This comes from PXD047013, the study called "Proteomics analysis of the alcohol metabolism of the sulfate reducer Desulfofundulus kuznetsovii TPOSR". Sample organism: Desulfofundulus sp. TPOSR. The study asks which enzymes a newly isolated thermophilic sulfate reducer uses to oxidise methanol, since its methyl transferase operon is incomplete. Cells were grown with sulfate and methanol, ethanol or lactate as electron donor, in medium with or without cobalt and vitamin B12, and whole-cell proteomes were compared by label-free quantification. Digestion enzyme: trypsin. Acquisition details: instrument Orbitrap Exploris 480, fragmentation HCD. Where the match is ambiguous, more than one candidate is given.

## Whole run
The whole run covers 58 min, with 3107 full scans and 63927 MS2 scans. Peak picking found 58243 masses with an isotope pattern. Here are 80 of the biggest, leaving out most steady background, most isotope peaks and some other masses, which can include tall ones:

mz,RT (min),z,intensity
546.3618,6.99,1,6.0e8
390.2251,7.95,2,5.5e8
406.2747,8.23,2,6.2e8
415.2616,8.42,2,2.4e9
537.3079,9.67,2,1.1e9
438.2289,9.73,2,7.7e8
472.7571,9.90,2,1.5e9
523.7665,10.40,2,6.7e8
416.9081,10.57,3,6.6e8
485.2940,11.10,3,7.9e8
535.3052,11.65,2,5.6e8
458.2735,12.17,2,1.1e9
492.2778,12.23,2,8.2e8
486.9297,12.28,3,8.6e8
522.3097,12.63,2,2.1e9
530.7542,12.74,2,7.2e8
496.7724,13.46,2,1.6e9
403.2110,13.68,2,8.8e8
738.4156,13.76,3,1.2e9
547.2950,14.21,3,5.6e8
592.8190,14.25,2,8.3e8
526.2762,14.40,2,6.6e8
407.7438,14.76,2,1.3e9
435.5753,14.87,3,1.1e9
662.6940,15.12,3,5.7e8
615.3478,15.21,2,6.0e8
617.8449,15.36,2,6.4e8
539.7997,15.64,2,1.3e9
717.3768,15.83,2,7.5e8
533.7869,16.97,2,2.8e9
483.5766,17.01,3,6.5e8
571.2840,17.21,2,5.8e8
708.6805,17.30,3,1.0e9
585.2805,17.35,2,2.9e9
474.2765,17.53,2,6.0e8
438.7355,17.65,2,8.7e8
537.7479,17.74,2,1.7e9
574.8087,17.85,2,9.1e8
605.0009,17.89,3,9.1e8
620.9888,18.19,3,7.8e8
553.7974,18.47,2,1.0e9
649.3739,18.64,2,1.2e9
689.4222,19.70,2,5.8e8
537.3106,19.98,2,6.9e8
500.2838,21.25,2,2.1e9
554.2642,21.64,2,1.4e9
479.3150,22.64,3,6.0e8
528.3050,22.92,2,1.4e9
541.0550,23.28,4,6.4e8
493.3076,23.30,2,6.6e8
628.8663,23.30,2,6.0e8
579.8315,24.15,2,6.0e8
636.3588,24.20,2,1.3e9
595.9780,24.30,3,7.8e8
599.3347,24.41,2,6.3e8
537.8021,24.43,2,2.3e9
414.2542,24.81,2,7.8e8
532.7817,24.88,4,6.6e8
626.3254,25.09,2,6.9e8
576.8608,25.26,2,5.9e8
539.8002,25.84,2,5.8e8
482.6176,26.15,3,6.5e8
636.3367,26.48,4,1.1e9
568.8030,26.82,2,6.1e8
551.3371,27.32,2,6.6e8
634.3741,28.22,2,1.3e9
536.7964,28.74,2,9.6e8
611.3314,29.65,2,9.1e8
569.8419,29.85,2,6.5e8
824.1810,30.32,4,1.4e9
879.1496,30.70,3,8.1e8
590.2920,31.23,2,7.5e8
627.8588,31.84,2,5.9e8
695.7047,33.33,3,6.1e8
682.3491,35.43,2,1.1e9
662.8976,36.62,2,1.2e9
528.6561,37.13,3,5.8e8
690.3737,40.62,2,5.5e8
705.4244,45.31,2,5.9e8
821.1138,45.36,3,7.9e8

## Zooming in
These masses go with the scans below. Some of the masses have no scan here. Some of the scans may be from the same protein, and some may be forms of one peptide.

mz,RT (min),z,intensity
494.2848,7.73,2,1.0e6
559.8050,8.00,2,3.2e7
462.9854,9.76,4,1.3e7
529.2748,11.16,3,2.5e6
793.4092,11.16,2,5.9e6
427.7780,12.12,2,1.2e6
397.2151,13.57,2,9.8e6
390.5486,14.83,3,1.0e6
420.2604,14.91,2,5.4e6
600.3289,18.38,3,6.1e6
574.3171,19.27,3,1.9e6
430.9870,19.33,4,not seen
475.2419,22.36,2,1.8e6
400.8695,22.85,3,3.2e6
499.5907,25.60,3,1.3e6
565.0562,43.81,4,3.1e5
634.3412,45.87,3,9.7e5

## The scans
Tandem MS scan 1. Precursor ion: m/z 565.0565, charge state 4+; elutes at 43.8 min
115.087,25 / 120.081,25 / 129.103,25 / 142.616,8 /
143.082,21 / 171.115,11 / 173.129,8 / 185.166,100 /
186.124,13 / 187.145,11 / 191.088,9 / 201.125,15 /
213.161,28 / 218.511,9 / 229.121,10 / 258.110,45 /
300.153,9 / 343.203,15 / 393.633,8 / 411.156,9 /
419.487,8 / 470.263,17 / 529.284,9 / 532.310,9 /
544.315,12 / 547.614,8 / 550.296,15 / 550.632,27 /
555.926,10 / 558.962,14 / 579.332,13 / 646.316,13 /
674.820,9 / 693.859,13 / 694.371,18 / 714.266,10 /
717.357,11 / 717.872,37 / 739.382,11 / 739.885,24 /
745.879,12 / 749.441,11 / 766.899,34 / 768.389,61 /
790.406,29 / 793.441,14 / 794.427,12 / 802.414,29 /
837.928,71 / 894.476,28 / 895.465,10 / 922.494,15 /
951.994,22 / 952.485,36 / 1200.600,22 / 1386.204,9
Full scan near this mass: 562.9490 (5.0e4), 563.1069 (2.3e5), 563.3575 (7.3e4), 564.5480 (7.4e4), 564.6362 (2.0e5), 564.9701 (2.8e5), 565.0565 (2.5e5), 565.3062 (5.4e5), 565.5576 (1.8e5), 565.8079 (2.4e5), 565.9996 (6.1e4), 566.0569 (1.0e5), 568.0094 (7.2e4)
Annotation:
694.371 → y5
793.441 → y6 +V
922.494 → y7 +E
1200.600 → y9 +FM
766.899 → y12^2 +FGK
802.414 → y13^2 +A
837.928 → y14^2 +A
558.962 → y14^3
894.476 → y15^2 +I
951.994 → y16^2 +D
213.161 → b2 +LV
470.263 → b5 +AAD
129.103 → y1-H2O
185.166 → a2
258.110 → internal-AAD
120.081 → F immonium
Top hit: LVAADIAAFGKFMEVYRMPK
Estimated probability: 99%
Protein: Formiminotetrahydrofolate cyclodeaminase (SAMN02745219_02209, A0A1M6I5P9, Desulfofundulus thermosubterraneus)

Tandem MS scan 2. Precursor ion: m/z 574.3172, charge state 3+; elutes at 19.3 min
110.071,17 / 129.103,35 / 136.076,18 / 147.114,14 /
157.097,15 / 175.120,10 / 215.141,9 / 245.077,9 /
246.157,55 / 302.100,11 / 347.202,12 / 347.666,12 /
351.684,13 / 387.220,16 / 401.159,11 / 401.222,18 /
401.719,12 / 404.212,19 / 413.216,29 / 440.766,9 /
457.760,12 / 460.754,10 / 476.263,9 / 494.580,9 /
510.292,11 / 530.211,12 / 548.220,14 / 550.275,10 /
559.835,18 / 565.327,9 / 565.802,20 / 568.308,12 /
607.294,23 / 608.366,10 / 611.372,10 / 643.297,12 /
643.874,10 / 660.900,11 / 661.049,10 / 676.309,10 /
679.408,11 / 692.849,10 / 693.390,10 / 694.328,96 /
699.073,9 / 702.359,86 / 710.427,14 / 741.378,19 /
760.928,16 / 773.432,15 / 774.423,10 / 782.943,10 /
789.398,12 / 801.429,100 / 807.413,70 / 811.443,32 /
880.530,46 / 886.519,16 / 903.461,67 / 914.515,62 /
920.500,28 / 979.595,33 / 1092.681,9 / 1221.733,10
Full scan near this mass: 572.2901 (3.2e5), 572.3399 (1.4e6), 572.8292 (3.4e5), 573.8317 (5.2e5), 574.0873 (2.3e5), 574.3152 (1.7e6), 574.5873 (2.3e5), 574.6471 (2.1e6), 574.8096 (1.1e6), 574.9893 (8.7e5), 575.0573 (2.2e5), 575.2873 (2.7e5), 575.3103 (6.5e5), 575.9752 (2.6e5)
Annotation:
147.114 → y1 +K
413.216 → y3 +HE
550.275 → y4 +H
607.294 → y5 +G
694.328 → y6 +S
347.666 → y6^2
807.413 → y7 +L
404.212 → y7^2
920.500 → y8 +L
460.754 → y8^2
510.292 → y9^2 +V
476.263 → b4
702.359 → b6 +PE
351.684 → b6^2
801.429 → b7 +V
401.222 → b7^2
914.515 → b8 +L
457.760 → b8^2
129.103 → y1-H2O
789.398 → y7-H2O
565.802 → y10-H2O^2
773.432 → a7
886.519 → a8
568.308 → parent-H2O^3
110.071 → H immonium
136.076 → Y immonium
Top hit: GYRVPEVLLSGHHEK
Estimated probability: 90%
Protein: tRNA (guanine-N(1)-)-methyltransferase (trmD, A0A1M6KUN3, Desulfofundulus thermosubterraneus)

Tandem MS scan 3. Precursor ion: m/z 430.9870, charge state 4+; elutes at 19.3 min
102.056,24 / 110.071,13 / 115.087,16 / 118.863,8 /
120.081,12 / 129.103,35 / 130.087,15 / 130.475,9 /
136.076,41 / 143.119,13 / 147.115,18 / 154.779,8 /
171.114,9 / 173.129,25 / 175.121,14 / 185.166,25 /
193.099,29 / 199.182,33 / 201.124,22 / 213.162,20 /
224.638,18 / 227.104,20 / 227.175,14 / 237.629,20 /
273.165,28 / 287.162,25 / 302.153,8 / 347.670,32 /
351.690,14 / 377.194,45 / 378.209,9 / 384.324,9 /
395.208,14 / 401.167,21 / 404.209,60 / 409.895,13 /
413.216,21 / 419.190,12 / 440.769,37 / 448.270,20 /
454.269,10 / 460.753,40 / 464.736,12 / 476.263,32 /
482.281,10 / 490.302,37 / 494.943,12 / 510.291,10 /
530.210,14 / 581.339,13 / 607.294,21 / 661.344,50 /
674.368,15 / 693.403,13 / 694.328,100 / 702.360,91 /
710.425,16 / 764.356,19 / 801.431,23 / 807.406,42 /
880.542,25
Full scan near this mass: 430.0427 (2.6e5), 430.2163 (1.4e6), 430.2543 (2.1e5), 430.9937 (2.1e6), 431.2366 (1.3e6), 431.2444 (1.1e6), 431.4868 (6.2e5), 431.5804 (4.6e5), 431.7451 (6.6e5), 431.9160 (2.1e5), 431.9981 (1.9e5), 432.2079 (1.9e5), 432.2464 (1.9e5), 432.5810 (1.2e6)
The same neutral mass as scan 2, in a different charge state and at about the same time. The peaks in common include that scan's y3, y5, y6, y6^2, y7, y7^2, y8^2 and y9^2.
Annotation:
147.115 → y1 +K
413.216 → y3 +HE
607.294 → y5 +GH
694.328 → y6 +S
347.670 → y6^2
807.406 → y7 +L
404.209 → y7^2
460.753 → y8^2 +L
510.291 → y9^2 +V
377.194 → b3 +GYR
476.263 → b4 +V
287.162 → b5^2 +P
702.360 → b6 +E
801.431 → b7 +V
129.103 → y1-H2O
130.087 → y1-NH3
395.208 → y3-H2O
193.099 → a2
448.270 → a4
674.368 → a6
173.129 → internal-LS-CO
185.166 → internal-VL-CO
199.182 → internal-LL-CO
201.124 → internal-LS
213.162 → internal-VL
227.104 → internal-PE
227.175 → internal-LL
102.056 → E immonium
110.071 → H immonium
136.076 → Y immonium
Top hit: GYRVPEVLLSGHHEK
Estimated probability: 99%
Protein: tRNA (guanine-N(1)-)-methyltransferase (trmD, A0A1M6KUN3, Desulfofundulus thermosubterraneus)

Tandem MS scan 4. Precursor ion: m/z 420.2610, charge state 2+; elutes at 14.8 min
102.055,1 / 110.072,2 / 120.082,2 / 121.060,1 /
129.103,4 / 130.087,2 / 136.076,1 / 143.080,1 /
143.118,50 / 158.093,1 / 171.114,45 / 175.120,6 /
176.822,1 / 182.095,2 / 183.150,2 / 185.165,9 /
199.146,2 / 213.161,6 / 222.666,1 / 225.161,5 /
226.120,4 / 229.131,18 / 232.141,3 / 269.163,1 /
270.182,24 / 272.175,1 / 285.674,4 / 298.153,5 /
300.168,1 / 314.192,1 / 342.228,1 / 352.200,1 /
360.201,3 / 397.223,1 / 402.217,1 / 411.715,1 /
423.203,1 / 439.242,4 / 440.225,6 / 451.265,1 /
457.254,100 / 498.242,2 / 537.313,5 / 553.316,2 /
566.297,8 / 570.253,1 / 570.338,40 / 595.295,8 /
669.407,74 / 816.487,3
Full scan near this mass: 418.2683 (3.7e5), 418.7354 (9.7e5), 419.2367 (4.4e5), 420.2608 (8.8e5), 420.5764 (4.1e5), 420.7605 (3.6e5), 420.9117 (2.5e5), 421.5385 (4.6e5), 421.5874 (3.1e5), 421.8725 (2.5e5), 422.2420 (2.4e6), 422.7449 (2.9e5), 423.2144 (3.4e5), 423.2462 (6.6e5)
Annotation:
175.120 → y1 +R
232.141 → y2 +G
360.201 → y3 +Q
457.254 → y4 +P
229.131 → y4^2
570.338 → y5 +L
285.674 → y5^2
669.407 → y6 +V
171.114 → b2 +AV
270.182 → b3 +V
158.093 → y1-NH3
439.242 → y4-H2O
440.225 → y4-NH3
553.316 → y5-NH3
143.118 → a2
185.165 → internal-VL-CO
199.146 → internal-VV
213.161 → internal-VL
226.120 → internal-PQ
Top hit: AVVLPQGR
Estimated probability: 99%
Protein: Nuclease SbcCD subunit C (SAMN02745219_01960, A0A1M6HAC5, Desulfofundulus thermosubterraneus)

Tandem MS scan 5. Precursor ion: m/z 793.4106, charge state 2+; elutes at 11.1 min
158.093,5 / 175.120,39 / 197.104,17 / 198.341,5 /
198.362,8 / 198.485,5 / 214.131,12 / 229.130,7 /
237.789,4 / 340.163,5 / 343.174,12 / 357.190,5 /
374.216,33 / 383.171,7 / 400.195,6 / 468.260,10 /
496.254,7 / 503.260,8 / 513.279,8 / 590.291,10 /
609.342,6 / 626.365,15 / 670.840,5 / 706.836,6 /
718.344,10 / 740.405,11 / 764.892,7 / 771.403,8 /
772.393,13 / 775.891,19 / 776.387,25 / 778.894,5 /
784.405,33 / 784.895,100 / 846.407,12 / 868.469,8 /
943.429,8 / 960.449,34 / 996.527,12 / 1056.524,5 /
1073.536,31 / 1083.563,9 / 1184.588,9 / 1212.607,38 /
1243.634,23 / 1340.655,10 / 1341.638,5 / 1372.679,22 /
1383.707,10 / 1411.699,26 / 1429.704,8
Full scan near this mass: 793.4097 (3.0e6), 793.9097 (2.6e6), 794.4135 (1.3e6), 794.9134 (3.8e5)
Annotation:
175.120 → y1 +R
374.216 → y3 +QA
503.260 → y4 +E
590.291 → y5 +S
718.344 → y6 +Q
846.407 → y7 +Q
960.449 → y8 +N
1073.536 → y9 +I
1243.634 → y11 +GI
1372.679 → y12 +E
764.892 → y13^2 +R
214.131 → b2 +GR
343.174 → b3 +E
400.195 → b4 +G
513.279 → b5 +I
626.365 → b6 +I
740.405 → b7 +N
868.469 → b8 +Q
996.527 → b9 +Q
1083.563 → b10 +S
1212.607 → b11 +E
1340.655 → b12 +Q
670.840 → b12^2
1411.699 → b13 +A
158.093 → y1-NH3
229.130 → y2-NH3
357.190 → y3-NH3
943.429 → y8-NH3
1056.524 → y9-NH3
197.104 → b2-NH3
383.171 → b4-NH3
496.254 → b5-NH3
609.342 → b6-NH3
1383.707 → a13
784.405 → parent-H2O^2
784.895 → parent-NH3^2
Top hit: GREGIINQQSEQAR
Estimated probability: 99%
Protein: Nuclease SbcCD subunit C (SAMN02745219_01960, A0A1M6HAC5, Desulfofundulus thermosubterraneus)

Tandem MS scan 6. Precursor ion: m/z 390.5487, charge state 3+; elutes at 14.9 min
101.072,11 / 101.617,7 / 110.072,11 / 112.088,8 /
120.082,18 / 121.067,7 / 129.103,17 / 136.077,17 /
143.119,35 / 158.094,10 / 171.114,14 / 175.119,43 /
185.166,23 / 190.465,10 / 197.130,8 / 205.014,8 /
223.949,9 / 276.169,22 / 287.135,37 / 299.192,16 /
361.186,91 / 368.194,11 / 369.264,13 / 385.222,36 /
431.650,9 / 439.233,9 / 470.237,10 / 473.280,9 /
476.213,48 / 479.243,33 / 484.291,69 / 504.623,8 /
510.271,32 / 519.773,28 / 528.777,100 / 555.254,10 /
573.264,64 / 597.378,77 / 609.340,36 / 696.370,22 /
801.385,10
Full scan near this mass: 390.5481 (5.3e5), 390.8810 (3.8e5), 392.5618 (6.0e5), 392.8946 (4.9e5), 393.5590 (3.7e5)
Annotation:
175.119 → y1 +R
361.186 → y3 +GE
476.213 → y4 +D
573.264 → y5 +P
287.135 → y5^2
801.385 → y7 +ID
479.243 → y8^2 +R
528.777 → y9^2 +V
369.264 → b3 +LVR
597.378 → b5 +ID
299.192 → b5^2
158.094 → y1-NH3
555.254 → y5-H2O
470.237 → y8-H2O^2
519.773 → y9-H2O^2
185.166 → a2
385.222 → internal-RID
484.291 → internal-VRID
112.088 → R-NH3 immonium
Top hit: LVRIDPDGER
Estimated probability: 99%
Protein: Nuclease SbcCD subunit C (SAMN02745219_01960, A0A1M6HAC5, Desulfofundulus thermosubterraneus)

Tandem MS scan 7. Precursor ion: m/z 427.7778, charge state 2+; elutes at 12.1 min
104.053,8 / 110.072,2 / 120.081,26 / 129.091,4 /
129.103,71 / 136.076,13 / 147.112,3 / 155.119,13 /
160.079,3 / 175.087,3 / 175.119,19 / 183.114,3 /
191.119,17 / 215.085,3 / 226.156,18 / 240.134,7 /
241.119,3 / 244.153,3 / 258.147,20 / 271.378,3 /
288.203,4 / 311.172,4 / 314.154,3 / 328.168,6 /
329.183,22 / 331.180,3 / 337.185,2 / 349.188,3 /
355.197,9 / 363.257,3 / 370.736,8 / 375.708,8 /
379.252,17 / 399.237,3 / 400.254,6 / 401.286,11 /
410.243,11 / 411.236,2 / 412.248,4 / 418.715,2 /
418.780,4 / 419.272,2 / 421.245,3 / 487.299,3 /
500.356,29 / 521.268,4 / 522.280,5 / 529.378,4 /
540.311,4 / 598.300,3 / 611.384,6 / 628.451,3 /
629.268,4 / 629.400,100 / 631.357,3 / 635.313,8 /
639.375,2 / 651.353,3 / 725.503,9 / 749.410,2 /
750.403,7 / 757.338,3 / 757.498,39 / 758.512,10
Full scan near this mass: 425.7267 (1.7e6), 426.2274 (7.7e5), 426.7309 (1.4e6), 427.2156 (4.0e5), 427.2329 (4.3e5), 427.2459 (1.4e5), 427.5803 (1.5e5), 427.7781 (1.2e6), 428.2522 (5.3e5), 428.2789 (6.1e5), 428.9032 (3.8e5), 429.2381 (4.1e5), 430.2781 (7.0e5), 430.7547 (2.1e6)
Annotation:
175.119 → y1 +R
288.203 → y2 +I
401.286 → y3 +L
500.356 → y4 +V
629.400 → y5 +E
757.498 → y6 +K
379.252 → y6^2
226.156 → b2 +PK
355.197 → b3 +E
611.384 → y5-H2O
370.736 → y6-NH3^2
337.185 → b3-H2O
240.134 → internal-KE-H2O
258.147 → internal-KE
Top hit: PKEVLIR
Estimated probability: 99%
Protein: 4Fe-4S ferredoxin (GFC01_11205, A0A6N7IUM3, Desulfofundulus thermobenzoicus)

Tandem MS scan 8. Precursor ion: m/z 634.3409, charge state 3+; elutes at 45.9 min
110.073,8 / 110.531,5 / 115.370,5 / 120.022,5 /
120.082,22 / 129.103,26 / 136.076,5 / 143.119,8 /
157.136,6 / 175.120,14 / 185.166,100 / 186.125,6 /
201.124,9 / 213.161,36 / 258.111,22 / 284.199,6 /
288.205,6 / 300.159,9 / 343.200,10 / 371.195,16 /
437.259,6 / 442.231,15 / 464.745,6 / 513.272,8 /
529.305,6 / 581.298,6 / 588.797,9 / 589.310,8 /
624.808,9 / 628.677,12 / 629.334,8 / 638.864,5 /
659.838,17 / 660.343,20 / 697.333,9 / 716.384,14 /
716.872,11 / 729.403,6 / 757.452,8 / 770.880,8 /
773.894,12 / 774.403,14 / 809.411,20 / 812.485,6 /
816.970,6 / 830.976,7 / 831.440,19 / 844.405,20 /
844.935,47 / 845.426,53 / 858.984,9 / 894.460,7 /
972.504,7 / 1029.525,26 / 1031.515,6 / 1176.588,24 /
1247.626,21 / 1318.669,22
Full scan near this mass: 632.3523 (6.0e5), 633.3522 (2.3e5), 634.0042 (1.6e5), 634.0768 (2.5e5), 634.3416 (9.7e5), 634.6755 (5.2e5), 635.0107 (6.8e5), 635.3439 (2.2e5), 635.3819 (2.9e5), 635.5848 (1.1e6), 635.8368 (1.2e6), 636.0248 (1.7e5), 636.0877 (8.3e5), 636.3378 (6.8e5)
Compared with scan 1, the neutral mass is about 356.20 Da lighter. The peaks in common include that scan's b2. Moved by the same mass, divided by the ion's charge: scan 1's y9 to 844.405 (y6 here), y12^2 to 588.797 (y9^2 here), y14^2 to 659.838 (y11^2 here), y15^2 to 716.384 (y12^2 here), y16^2 to 773.894 (y13^2 here).
Annotation:
175.120 → y1 +R
437.259 → y3 +VY
697.333 → y5 +ME
844.405 → y6 +F
972.504 → y7 +K
1029.525 → y8 +G
1176.588 → y9 +F
588.797 → y9^2
1247.626 → y10 +A
1318.669 → y11 +A
659.838 → y11^2
716.384 → y12^2 +I
773.894 → y13^2 +D
809.411 → y14^2 +A
844.935 → y15^2 +A
894.460 → y16^2 +V
213.161 → b2 +LV
284.199 → b3 +A
529.305 → b11^2
185.166 → a2
186.125 → internal-GK
258.111 → internal-AAD
300.159 → internal-ADI
371.195 → internal-AADI
120.082 → F immonium
136.076 → Y immonium
660.343 → y11^2+i
774.403 → y13^2+i
Top hit: LVAADIAAFGKFMEVYR
Estimated probability: 99%
Protein: Formiminotetrahydrofolate cyclodeaminase (SAMN02745219_02209, A0A1M6I5P9, Desulfofundulus thermosubterraneus)

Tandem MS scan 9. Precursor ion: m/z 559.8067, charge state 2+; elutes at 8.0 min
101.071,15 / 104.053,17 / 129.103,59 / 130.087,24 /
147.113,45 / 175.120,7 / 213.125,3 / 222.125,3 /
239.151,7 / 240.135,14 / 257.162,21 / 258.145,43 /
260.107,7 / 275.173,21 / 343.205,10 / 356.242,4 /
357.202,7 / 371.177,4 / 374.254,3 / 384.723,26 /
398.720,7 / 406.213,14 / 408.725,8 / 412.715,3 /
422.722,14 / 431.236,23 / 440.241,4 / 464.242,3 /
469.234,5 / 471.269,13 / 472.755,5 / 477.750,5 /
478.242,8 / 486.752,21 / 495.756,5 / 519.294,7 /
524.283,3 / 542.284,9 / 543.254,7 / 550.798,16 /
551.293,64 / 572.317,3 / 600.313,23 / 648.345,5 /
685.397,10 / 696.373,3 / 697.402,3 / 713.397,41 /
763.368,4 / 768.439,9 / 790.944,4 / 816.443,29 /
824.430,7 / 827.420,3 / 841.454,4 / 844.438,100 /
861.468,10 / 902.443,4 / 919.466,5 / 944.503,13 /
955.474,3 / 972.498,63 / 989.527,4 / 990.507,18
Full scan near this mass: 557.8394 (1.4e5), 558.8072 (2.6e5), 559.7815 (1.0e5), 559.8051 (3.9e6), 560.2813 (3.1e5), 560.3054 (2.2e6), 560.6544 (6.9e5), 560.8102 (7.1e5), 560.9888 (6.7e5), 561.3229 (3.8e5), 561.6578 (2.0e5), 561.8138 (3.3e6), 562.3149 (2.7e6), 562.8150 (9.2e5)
Annotation:
147.113 → y1 +K
275.173 → y2 +Q
406.213 → y3 +M
519.294 → y4 +L
648.345 → y5 +E
763.368 → y6 +D
919.466 → y7 +R
524.283 → y8^2 +K
356.242 → b3 +AKR
471.269 → b4 +D
600.313 → b5 +E
713.397 → b6 +L
357.202 → b6^2
844.438 → b7 +M
422.722 → b7^2
972.498 → b8 +Q
486.752 → b8^2
129.103 → y1-H2O
130.087 → y1-NH3
257.162 → y2-H2O
258.145 → y2-NH3
902.443 → y7-NH3
696.373 → b6-NH3
955.474 → b8-NH3
477.750 → b8-H2O^2
478.242 → b8-NH3^2
572.317 → a5
685.397 → a6
816.443 → a7
944.503 → a8
550.798 → parent-H2O^2
551.293 → parent-NH3^2
260.107 → internal-MQ
101.071 → Q immonium
104.053 → M immonium
Top hit: AKRDELMQK
Estimated probability: 99%
Protein: Formiminotetrahydrofolate cyclodeaminase (SAMN02745219_02209, A0A1M6I5P9, Desulfofundulus thermosubterraneus)

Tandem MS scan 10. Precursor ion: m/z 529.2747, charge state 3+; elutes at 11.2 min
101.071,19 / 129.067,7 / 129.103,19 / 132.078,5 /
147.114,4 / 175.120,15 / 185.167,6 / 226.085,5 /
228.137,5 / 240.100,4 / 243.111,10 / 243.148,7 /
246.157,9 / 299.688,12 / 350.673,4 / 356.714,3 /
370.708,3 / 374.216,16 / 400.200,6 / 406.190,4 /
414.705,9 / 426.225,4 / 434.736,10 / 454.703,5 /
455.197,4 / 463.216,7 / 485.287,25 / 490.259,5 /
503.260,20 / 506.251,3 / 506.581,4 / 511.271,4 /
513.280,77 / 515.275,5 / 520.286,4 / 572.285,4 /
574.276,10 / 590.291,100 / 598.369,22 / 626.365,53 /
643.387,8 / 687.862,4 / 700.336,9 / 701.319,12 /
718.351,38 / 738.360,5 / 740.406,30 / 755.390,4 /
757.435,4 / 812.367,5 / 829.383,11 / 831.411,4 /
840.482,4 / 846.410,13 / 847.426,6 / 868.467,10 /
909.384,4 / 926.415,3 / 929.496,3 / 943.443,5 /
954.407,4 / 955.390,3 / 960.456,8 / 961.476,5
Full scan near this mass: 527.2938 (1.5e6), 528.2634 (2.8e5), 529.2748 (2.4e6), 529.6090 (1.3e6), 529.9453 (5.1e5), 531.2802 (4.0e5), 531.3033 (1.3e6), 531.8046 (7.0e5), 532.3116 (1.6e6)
Same neutral mass as scan 5, in a different charge state and at about the same time. The peaks in common include that scan's b8, y1, y3, y4, y5, y6, y7 and y8.
Annotation:
175.120 → y1 +R
246.157 → y2 +A
374.216 → y3 +Q
503.260 → y4 +E
590.291 → y5 +S
718.351 → y6 +Q
846.410 → y7 +Q
960.456 → y8 +N
400.200 → b4
513.280 → b5 +I
626.365 → b6 +I
740.406 → b7 +N
370.708 → b7^2
868.467 → b8 +Q
434.736 → b8^2
572.285 → y5-H2O
700.336 → y6-H2O
701.319 → y6-NH3
350.673 → y6-H2O^2
829.383 → y7-NH3
414.705 → y7-H2O^2
426.225 → b8-NH3^2
485.287 → a5
598.369 → a6
228.137 → internal-IN
243.111 → internal-NQ
101.071 → Q immonium
Top hit: GREGIINQQSEQAR
Estimated probability: 99%
Protein: Nuclease SbcCD subunit C (SAMN02745219_01960, A0A1M6HAC5, Desulfofundulus thermosubterraneus)

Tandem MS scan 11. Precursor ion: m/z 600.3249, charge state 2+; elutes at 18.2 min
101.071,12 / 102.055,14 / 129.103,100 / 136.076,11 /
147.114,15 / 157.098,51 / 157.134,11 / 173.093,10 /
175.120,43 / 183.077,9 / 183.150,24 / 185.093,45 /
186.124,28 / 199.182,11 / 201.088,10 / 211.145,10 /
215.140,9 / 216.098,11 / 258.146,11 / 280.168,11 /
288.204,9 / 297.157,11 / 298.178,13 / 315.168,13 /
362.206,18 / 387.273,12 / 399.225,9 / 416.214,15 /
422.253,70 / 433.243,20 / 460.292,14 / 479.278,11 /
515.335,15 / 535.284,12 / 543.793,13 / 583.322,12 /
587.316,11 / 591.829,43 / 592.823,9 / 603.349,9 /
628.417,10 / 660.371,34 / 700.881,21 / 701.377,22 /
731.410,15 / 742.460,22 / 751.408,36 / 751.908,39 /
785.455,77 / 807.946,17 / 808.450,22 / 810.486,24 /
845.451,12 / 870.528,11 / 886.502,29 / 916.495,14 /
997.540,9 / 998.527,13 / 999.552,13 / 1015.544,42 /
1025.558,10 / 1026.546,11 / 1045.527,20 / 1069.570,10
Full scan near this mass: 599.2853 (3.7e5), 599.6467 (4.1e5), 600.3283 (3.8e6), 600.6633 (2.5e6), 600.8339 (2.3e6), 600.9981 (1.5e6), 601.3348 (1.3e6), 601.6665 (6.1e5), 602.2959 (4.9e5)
Annotation:
175.120 → y1 +R
288.204 → y2 +I
387.273 → y3 +V
515.335 → y4 +Q
628.417 → y5 +L
742.460 → y6 +N
870.528 → y7 +Q
201.088 → b2 +EA
183.077 → b2-H2O
102.055 → a1
173.093 → a2
101.071 → Q immonium
Top hit: EAEQNLQVIR
Estimated probability: 90%
Protein: Nuclease SbcCD subunit C (SAMN02745219_01960, A0A1M6HAC5, Desulfofundulus thermosubterraneus)
Probable second peptide in the scan: SPLTGGIKEANAGGIASQK (3+), giving y1 147.114, b2 185.093, b3 298.178, y3 362.206, b4 399.225, y4 433.243, y6 603.349, y7 660.371, y8 731.410, y9 845.451, y11 1045.527

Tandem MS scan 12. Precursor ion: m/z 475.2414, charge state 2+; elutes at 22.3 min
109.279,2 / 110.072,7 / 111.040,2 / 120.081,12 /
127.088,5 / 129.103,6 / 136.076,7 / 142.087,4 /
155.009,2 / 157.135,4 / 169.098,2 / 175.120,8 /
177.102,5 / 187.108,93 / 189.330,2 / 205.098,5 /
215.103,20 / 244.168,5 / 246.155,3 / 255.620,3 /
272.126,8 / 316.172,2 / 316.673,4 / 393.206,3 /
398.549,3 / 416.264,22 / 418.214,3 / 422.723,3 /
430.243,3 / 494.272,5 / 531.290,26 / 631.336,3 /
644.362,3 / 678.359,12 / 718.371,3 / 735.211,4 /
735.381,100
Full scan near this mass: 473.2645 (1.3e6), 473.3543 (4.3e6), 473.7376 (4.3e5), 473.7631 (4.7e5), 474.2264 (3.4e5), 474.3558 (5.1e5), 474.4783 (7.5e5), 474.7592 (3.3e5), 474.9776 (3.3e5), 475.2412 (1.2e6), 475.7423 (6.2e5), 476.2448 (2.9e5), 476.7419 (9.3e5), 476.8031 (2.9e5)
Annotation:
175.120 → y1 +R
246.155 → y2 +A
416.264 → y4 +AV
531.290 → y5 +D
678.359 → y6 +F
735.381 → y7 +G
215.103 → b2 +DV
272.126 → b3 +G
187.108 → a2
177.102 → internal-GF-CO
205.098 → internal-GF
120.081 → F immonium
Top hit: DVGFDAVAR
Estimated probability: 99%
Protein: DNA-binding transcriptional regulator, Lrp family (SAMN02745219_02826, A0A1M6KAD2, Desulfofundulus thermosubterraneus)

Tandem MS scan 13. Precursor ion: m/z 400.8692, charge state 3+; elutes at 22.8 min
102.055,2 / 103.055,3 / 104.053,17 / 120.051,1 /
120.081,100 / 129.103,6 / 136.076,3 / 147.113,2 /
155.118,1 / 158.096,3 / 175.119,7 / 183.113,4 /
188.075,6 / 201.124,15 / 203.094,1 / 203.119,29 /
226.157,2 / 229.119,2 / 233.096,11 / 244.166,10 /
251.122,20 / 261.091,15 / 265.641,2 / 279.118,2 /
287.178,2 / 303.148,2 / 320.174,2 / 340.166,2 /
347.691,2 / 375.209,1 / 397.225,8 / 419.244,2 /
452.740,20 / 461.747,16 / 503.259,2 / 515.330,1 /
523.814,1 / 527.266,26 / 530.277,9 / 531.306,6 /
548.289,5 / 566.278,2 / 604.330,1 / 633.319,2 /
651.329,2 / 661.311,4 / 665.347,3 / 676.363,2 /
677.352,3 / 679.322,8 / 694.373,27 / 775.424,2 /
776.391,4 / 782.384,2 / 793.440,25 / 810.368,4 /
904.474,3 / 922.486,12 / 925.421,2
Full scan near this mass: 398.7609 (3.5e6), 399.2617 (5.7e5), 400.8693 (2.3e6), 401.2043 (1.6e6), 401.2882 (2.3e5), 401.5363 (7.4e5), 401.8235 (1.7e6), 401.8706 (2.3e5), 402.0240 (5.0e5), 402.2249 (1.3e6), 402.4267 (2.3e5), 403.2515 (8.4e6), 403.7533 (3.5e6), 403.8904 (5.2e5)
Relative to scan 1, the neutral mass is about 1056.61 Da lighter. Shared peaks include scan 1's y5, y6 and y7.
Annotation:
147.113 → y1 +K
244.166 → y2 +P
375.209 → y3 +M
531.306 → y4 +R
694.373 → y5 +Y
347.691 → y5^2
793.440 → y6 +V
397.225 → y6^2
922.486 → y7 +E
461.747 → y7^2
527.266 → y8^2 +M
279.118 → b2 +FM
129.103 → y1-H2O
226.157 → y2-H2O
677.352 → y5-NH3
904.474 → y7-H2O
452.740 → y7-H2O^2
251.122 → a2
201.124 → internal-EV-CO
229.119 → internal-EV
233.096 → internal-ME-CO
261.091 → internal-ME
320.174 → internal-YR
419.244 → internal-VYR
548.289 → internal-EVYR
102.055 → E immonium
104.053 → M immonium
120.081 → F immonium
136.076 → Y immonium
Top hit: FMEVYRMPK
Estimated probability: 99%
Protein: Formiminotetrahydrofolate cyclodeaminase (SAMN02745219_02209, A0A1M6I5P9, Desulfofundulus thermosubterraneus)

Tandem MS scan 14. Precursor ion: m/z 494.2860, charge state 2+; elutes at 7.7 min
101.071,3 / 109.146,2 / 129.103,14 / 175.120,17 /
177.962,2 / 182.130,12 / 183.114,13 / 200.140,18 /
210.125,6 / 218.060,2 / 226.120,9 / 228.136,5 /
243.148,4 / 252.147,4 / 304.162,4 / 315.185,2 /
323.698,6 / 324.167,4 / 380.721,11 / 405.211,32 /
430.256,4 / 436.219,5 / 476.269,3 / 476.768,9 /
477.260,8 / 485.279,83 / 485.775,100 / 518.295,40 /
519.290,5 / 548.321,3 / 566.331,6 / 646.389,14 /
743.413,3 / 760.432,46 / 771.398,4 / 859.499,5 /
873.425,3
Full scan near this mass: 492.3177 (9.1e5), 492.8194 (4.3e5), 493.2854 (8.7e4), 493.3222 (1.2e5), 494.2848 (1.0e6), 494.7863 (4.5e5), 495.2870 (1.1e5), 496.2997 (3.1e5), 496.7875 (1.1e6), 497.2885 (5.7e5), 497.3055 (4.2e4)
Annotation:
175.120 → y1 +R
304.162 → y2 +E
405.211 → y3 +T
518.295 → y4 +I
646.389 → y5 +K
323.698 → y5^2
760.432 → y6 +N
380.721 → y6^2
859.499 → y7 +V
430.256 → y7^2
228.136 → b2 +QV
315.185 → y5-NH3^2
743.413 → y6-NH3
210.125 → b2-H2O
324.167 → b3-H2O
566.331 → b5-NH3
101.071 → a1
200.140 → a2
485.279 → parent-H2O^2
485.775 → parent-NH3^2
243.148 → internal-NK
Top hit: QVNKITER
Estimated probability: 99%
Protein: Endonuclease III (nth, A0A1M6K7T0, Desulfofundulus thermosubterraneus)

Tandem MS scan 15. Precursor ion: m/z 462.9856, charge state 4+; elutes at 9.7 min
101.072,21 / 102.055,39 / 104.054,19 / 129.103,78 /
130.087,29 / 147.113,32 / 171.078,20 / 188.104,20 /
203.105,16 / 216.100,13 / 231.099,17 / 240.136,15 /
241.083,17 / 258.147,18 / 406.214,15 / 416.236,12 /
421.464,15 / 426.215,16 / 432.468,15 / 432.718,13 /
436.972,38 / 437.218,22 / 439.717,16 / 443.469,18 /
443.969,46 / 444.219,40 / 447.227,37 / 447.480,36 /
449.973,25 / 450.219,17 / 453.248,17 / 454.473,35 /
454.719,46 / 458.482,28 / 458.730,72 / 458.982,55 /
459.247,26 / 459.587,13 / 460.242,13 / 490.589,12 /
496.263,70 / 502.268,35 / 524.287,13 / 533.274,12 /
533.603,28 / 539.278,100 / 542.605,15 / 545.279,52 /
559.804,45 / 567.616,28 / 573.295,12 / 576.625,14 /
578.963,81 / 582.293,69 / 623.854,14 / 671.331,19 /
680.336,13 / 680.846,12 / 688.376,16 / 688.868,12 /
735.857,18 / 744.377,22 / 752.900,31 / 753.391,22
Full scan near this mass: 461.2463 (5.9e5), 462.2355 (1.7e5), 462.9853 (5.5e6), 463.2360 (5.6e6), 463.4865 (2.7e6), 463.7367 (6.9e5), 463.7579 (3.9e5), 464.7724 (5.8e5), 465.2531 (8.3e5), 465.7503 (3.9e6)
Relative to scan 9, the neutral mass is about 730.31 Da heavier. Shared peaks include scan 9's y1, y3 and y8^2.
Annotation:
147.113 → y1 +K
406.214 → y3 +MQ
460.242 → y7^2
524.287 → y8^2 +K
559.804 → y9^2 +A
623.854 → y10^2 +K
416.236 → y10^3
688.376 → y11^2 +E
459.247 → y11^3
752.900 → y12^2 +E
502.268 → y12^3
545.279 → y13^3 +E
578.963 → y14^3 +T
216.100 → b2 +NT
444.219 → b11^3
129.103 → y1-H2O
130.087 → y1-NH3
258.147 → y2-NH3
744.377 → y12-NH3^2
188.104 → a2
458.482 → parent-H2O^4
458.730 → parent-NH3^4
101.072 → Q immonium
102.055 → E immonium
104.054 → M immonium
458.982 → parent-NH3^4+i
Top hit: NTEEEKAKRDELMQK
Estimated probability: 99%
Protein: Formiminotetrahydrofolate cyclodeaminase (SAMN02745219_02209, A0A1M6I5P9, Desulfofundulus thermosubterraneus)

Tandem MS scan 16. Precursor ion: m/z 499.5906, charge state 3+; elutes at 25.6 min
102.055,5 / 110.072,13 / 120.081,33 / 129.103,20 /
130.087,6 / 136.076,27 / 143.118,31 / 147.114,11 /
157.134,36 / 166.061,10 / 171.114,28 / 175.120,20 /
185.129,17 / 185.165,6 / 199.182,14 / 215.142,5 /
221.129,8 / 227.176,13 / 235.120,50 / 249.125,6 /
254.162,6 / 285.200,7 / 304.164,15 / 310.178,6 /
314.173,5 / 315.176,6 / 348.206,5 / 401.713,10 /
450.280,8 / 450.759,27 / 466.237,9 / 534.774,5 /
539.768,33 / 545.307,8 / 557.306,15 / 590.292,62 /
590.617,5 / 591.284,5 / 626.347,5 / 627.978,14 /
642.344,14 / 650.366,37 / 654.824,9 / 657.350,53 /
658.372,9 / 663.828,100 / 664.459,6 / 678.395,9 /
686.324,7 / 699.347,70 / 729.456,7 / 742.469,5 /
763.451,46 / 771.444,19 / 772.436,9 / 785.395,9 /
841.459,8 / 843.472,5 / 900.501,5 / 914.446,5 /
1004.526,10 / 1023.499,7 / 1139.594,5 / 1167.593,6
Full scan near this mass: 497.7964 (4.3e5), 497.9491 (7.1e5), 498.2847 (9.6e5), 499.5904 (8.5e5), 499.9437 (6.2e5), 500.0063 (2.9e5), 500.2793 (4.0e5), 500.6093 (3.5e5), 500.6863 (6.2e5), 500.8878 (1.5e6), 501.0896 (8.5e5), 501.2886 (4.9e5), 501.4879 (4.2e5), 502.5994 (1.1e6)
Annotation:
175.120 → y1 +R
304.164 → y2 +E
401.713 → y7^2
466.237 → y8^2 +E
539.768 → y9^2 +F
590.292 → y10^2 +T
663.828 → y11^2 +F
699.347 → y12^2 +A
171.114 → b2 +VA
686.324 → y6-NH3
785.395 → y7-NH3
654.824 → y11-H2O^2
143.118 → a2
221.129 → internal-FT-CO
249.125 → internal-FT
102.055 → E immonium
120.081 → F immonium
Top hit: VAFTFEVGRGEER
Estimated probability: 99%
Protein: Nuclease SbcCD subunit C (SAMN02745219_01960, A0A1M6HAC5, Desulfofundulus thermosubterraneus)

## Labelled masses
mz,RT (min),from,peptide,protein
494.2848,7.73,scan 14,QVNKITER,nth
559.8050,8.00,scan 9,AKRDELMQK,Formiminotetrahydrofolate cyclodeaminase (A0A1M6I5P9)
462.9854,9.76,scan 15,NTEEEKAKRDELMQK,Formiminotetrahydrofolate cyclodeaminase (A0A1M6I5P9)
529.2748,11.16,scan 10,GREGIINQQSEQAR,Nuclease SbcCD subunit C (A0A1M6HAC5)
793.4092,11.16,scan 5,GREGIINQQSEQAR,Nuclease SbcCD subunit C (A0A1M6HAC5)
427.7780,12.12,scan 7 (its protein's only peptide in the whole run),PKEVLIR,4Fe-4S ferredoxin (A0A6N7IUM3) (rests on one peptide)
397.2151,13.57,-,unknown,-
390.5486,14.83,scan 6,LVRIDPDGER,Nuclease SbcCD subunit C (A0A1M6HAC5)
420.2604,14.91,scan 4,AVVLPQGR,Nuclease SbcCD subunit C (A0A1M6HAC5)
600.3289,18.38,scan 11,EAEQNLQVIR,Nuclease SbcCD subunit C (A0A1M6HAC5)
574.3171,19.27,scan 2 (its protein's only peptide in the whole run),GYRVPEVLLSGHHEK,trmD (rests on one peptide)
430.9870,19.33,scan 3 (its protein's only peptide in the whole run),GYRVPEVLLSGHHEK,trmD (rests on one peptide)
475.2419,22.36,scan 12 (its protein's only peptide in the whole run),DVGFDAVAR,"DNA-binding transcriptional regulator, Lrp family (A0A1M6KAD2) (rests on one peptide)"
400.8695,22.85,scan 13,FMEVYRMPK,Formiminotetrahydrofolate cyclodeaminase (A0A1M6I5P9)
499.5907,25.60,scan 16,VAFTFEVGRGEER,Nuclease SbcCD subunit C (A0A1M6HAC5)
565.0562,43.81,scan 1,LVAADIAAFGKFMEVYRMPK,Formiminotetrahydrofolate cyclodeaminase (A0A1M6I5P9)
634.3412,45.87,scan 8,LVAADIAAFGKFMEVYR,Formiminotetrahydrofolate cyclodeaminase (A0A1M6I5P9)

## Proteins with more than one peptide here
- Scans 1, 8, 9, 13 and 15: 5 peptides of Formiminotetrahydrofolate cyclodeaminase (SAMN02745219_02209, A0A1M6I5P9, Desulfofundulus thermosubterraneus). These scans cover residues 77-111 of its 210 residues.
- Scans 4, 5, 6, 10, 11 and 16: 5 peptides of Nuclease SbcCD subunit C (SAMN02745219_01960, A0A1M6HAC5, Desulfofundulus thermosubterraneus). These scans cover residues 62-88, 112-121, 148-155 and 233-242 of its 1206 residues.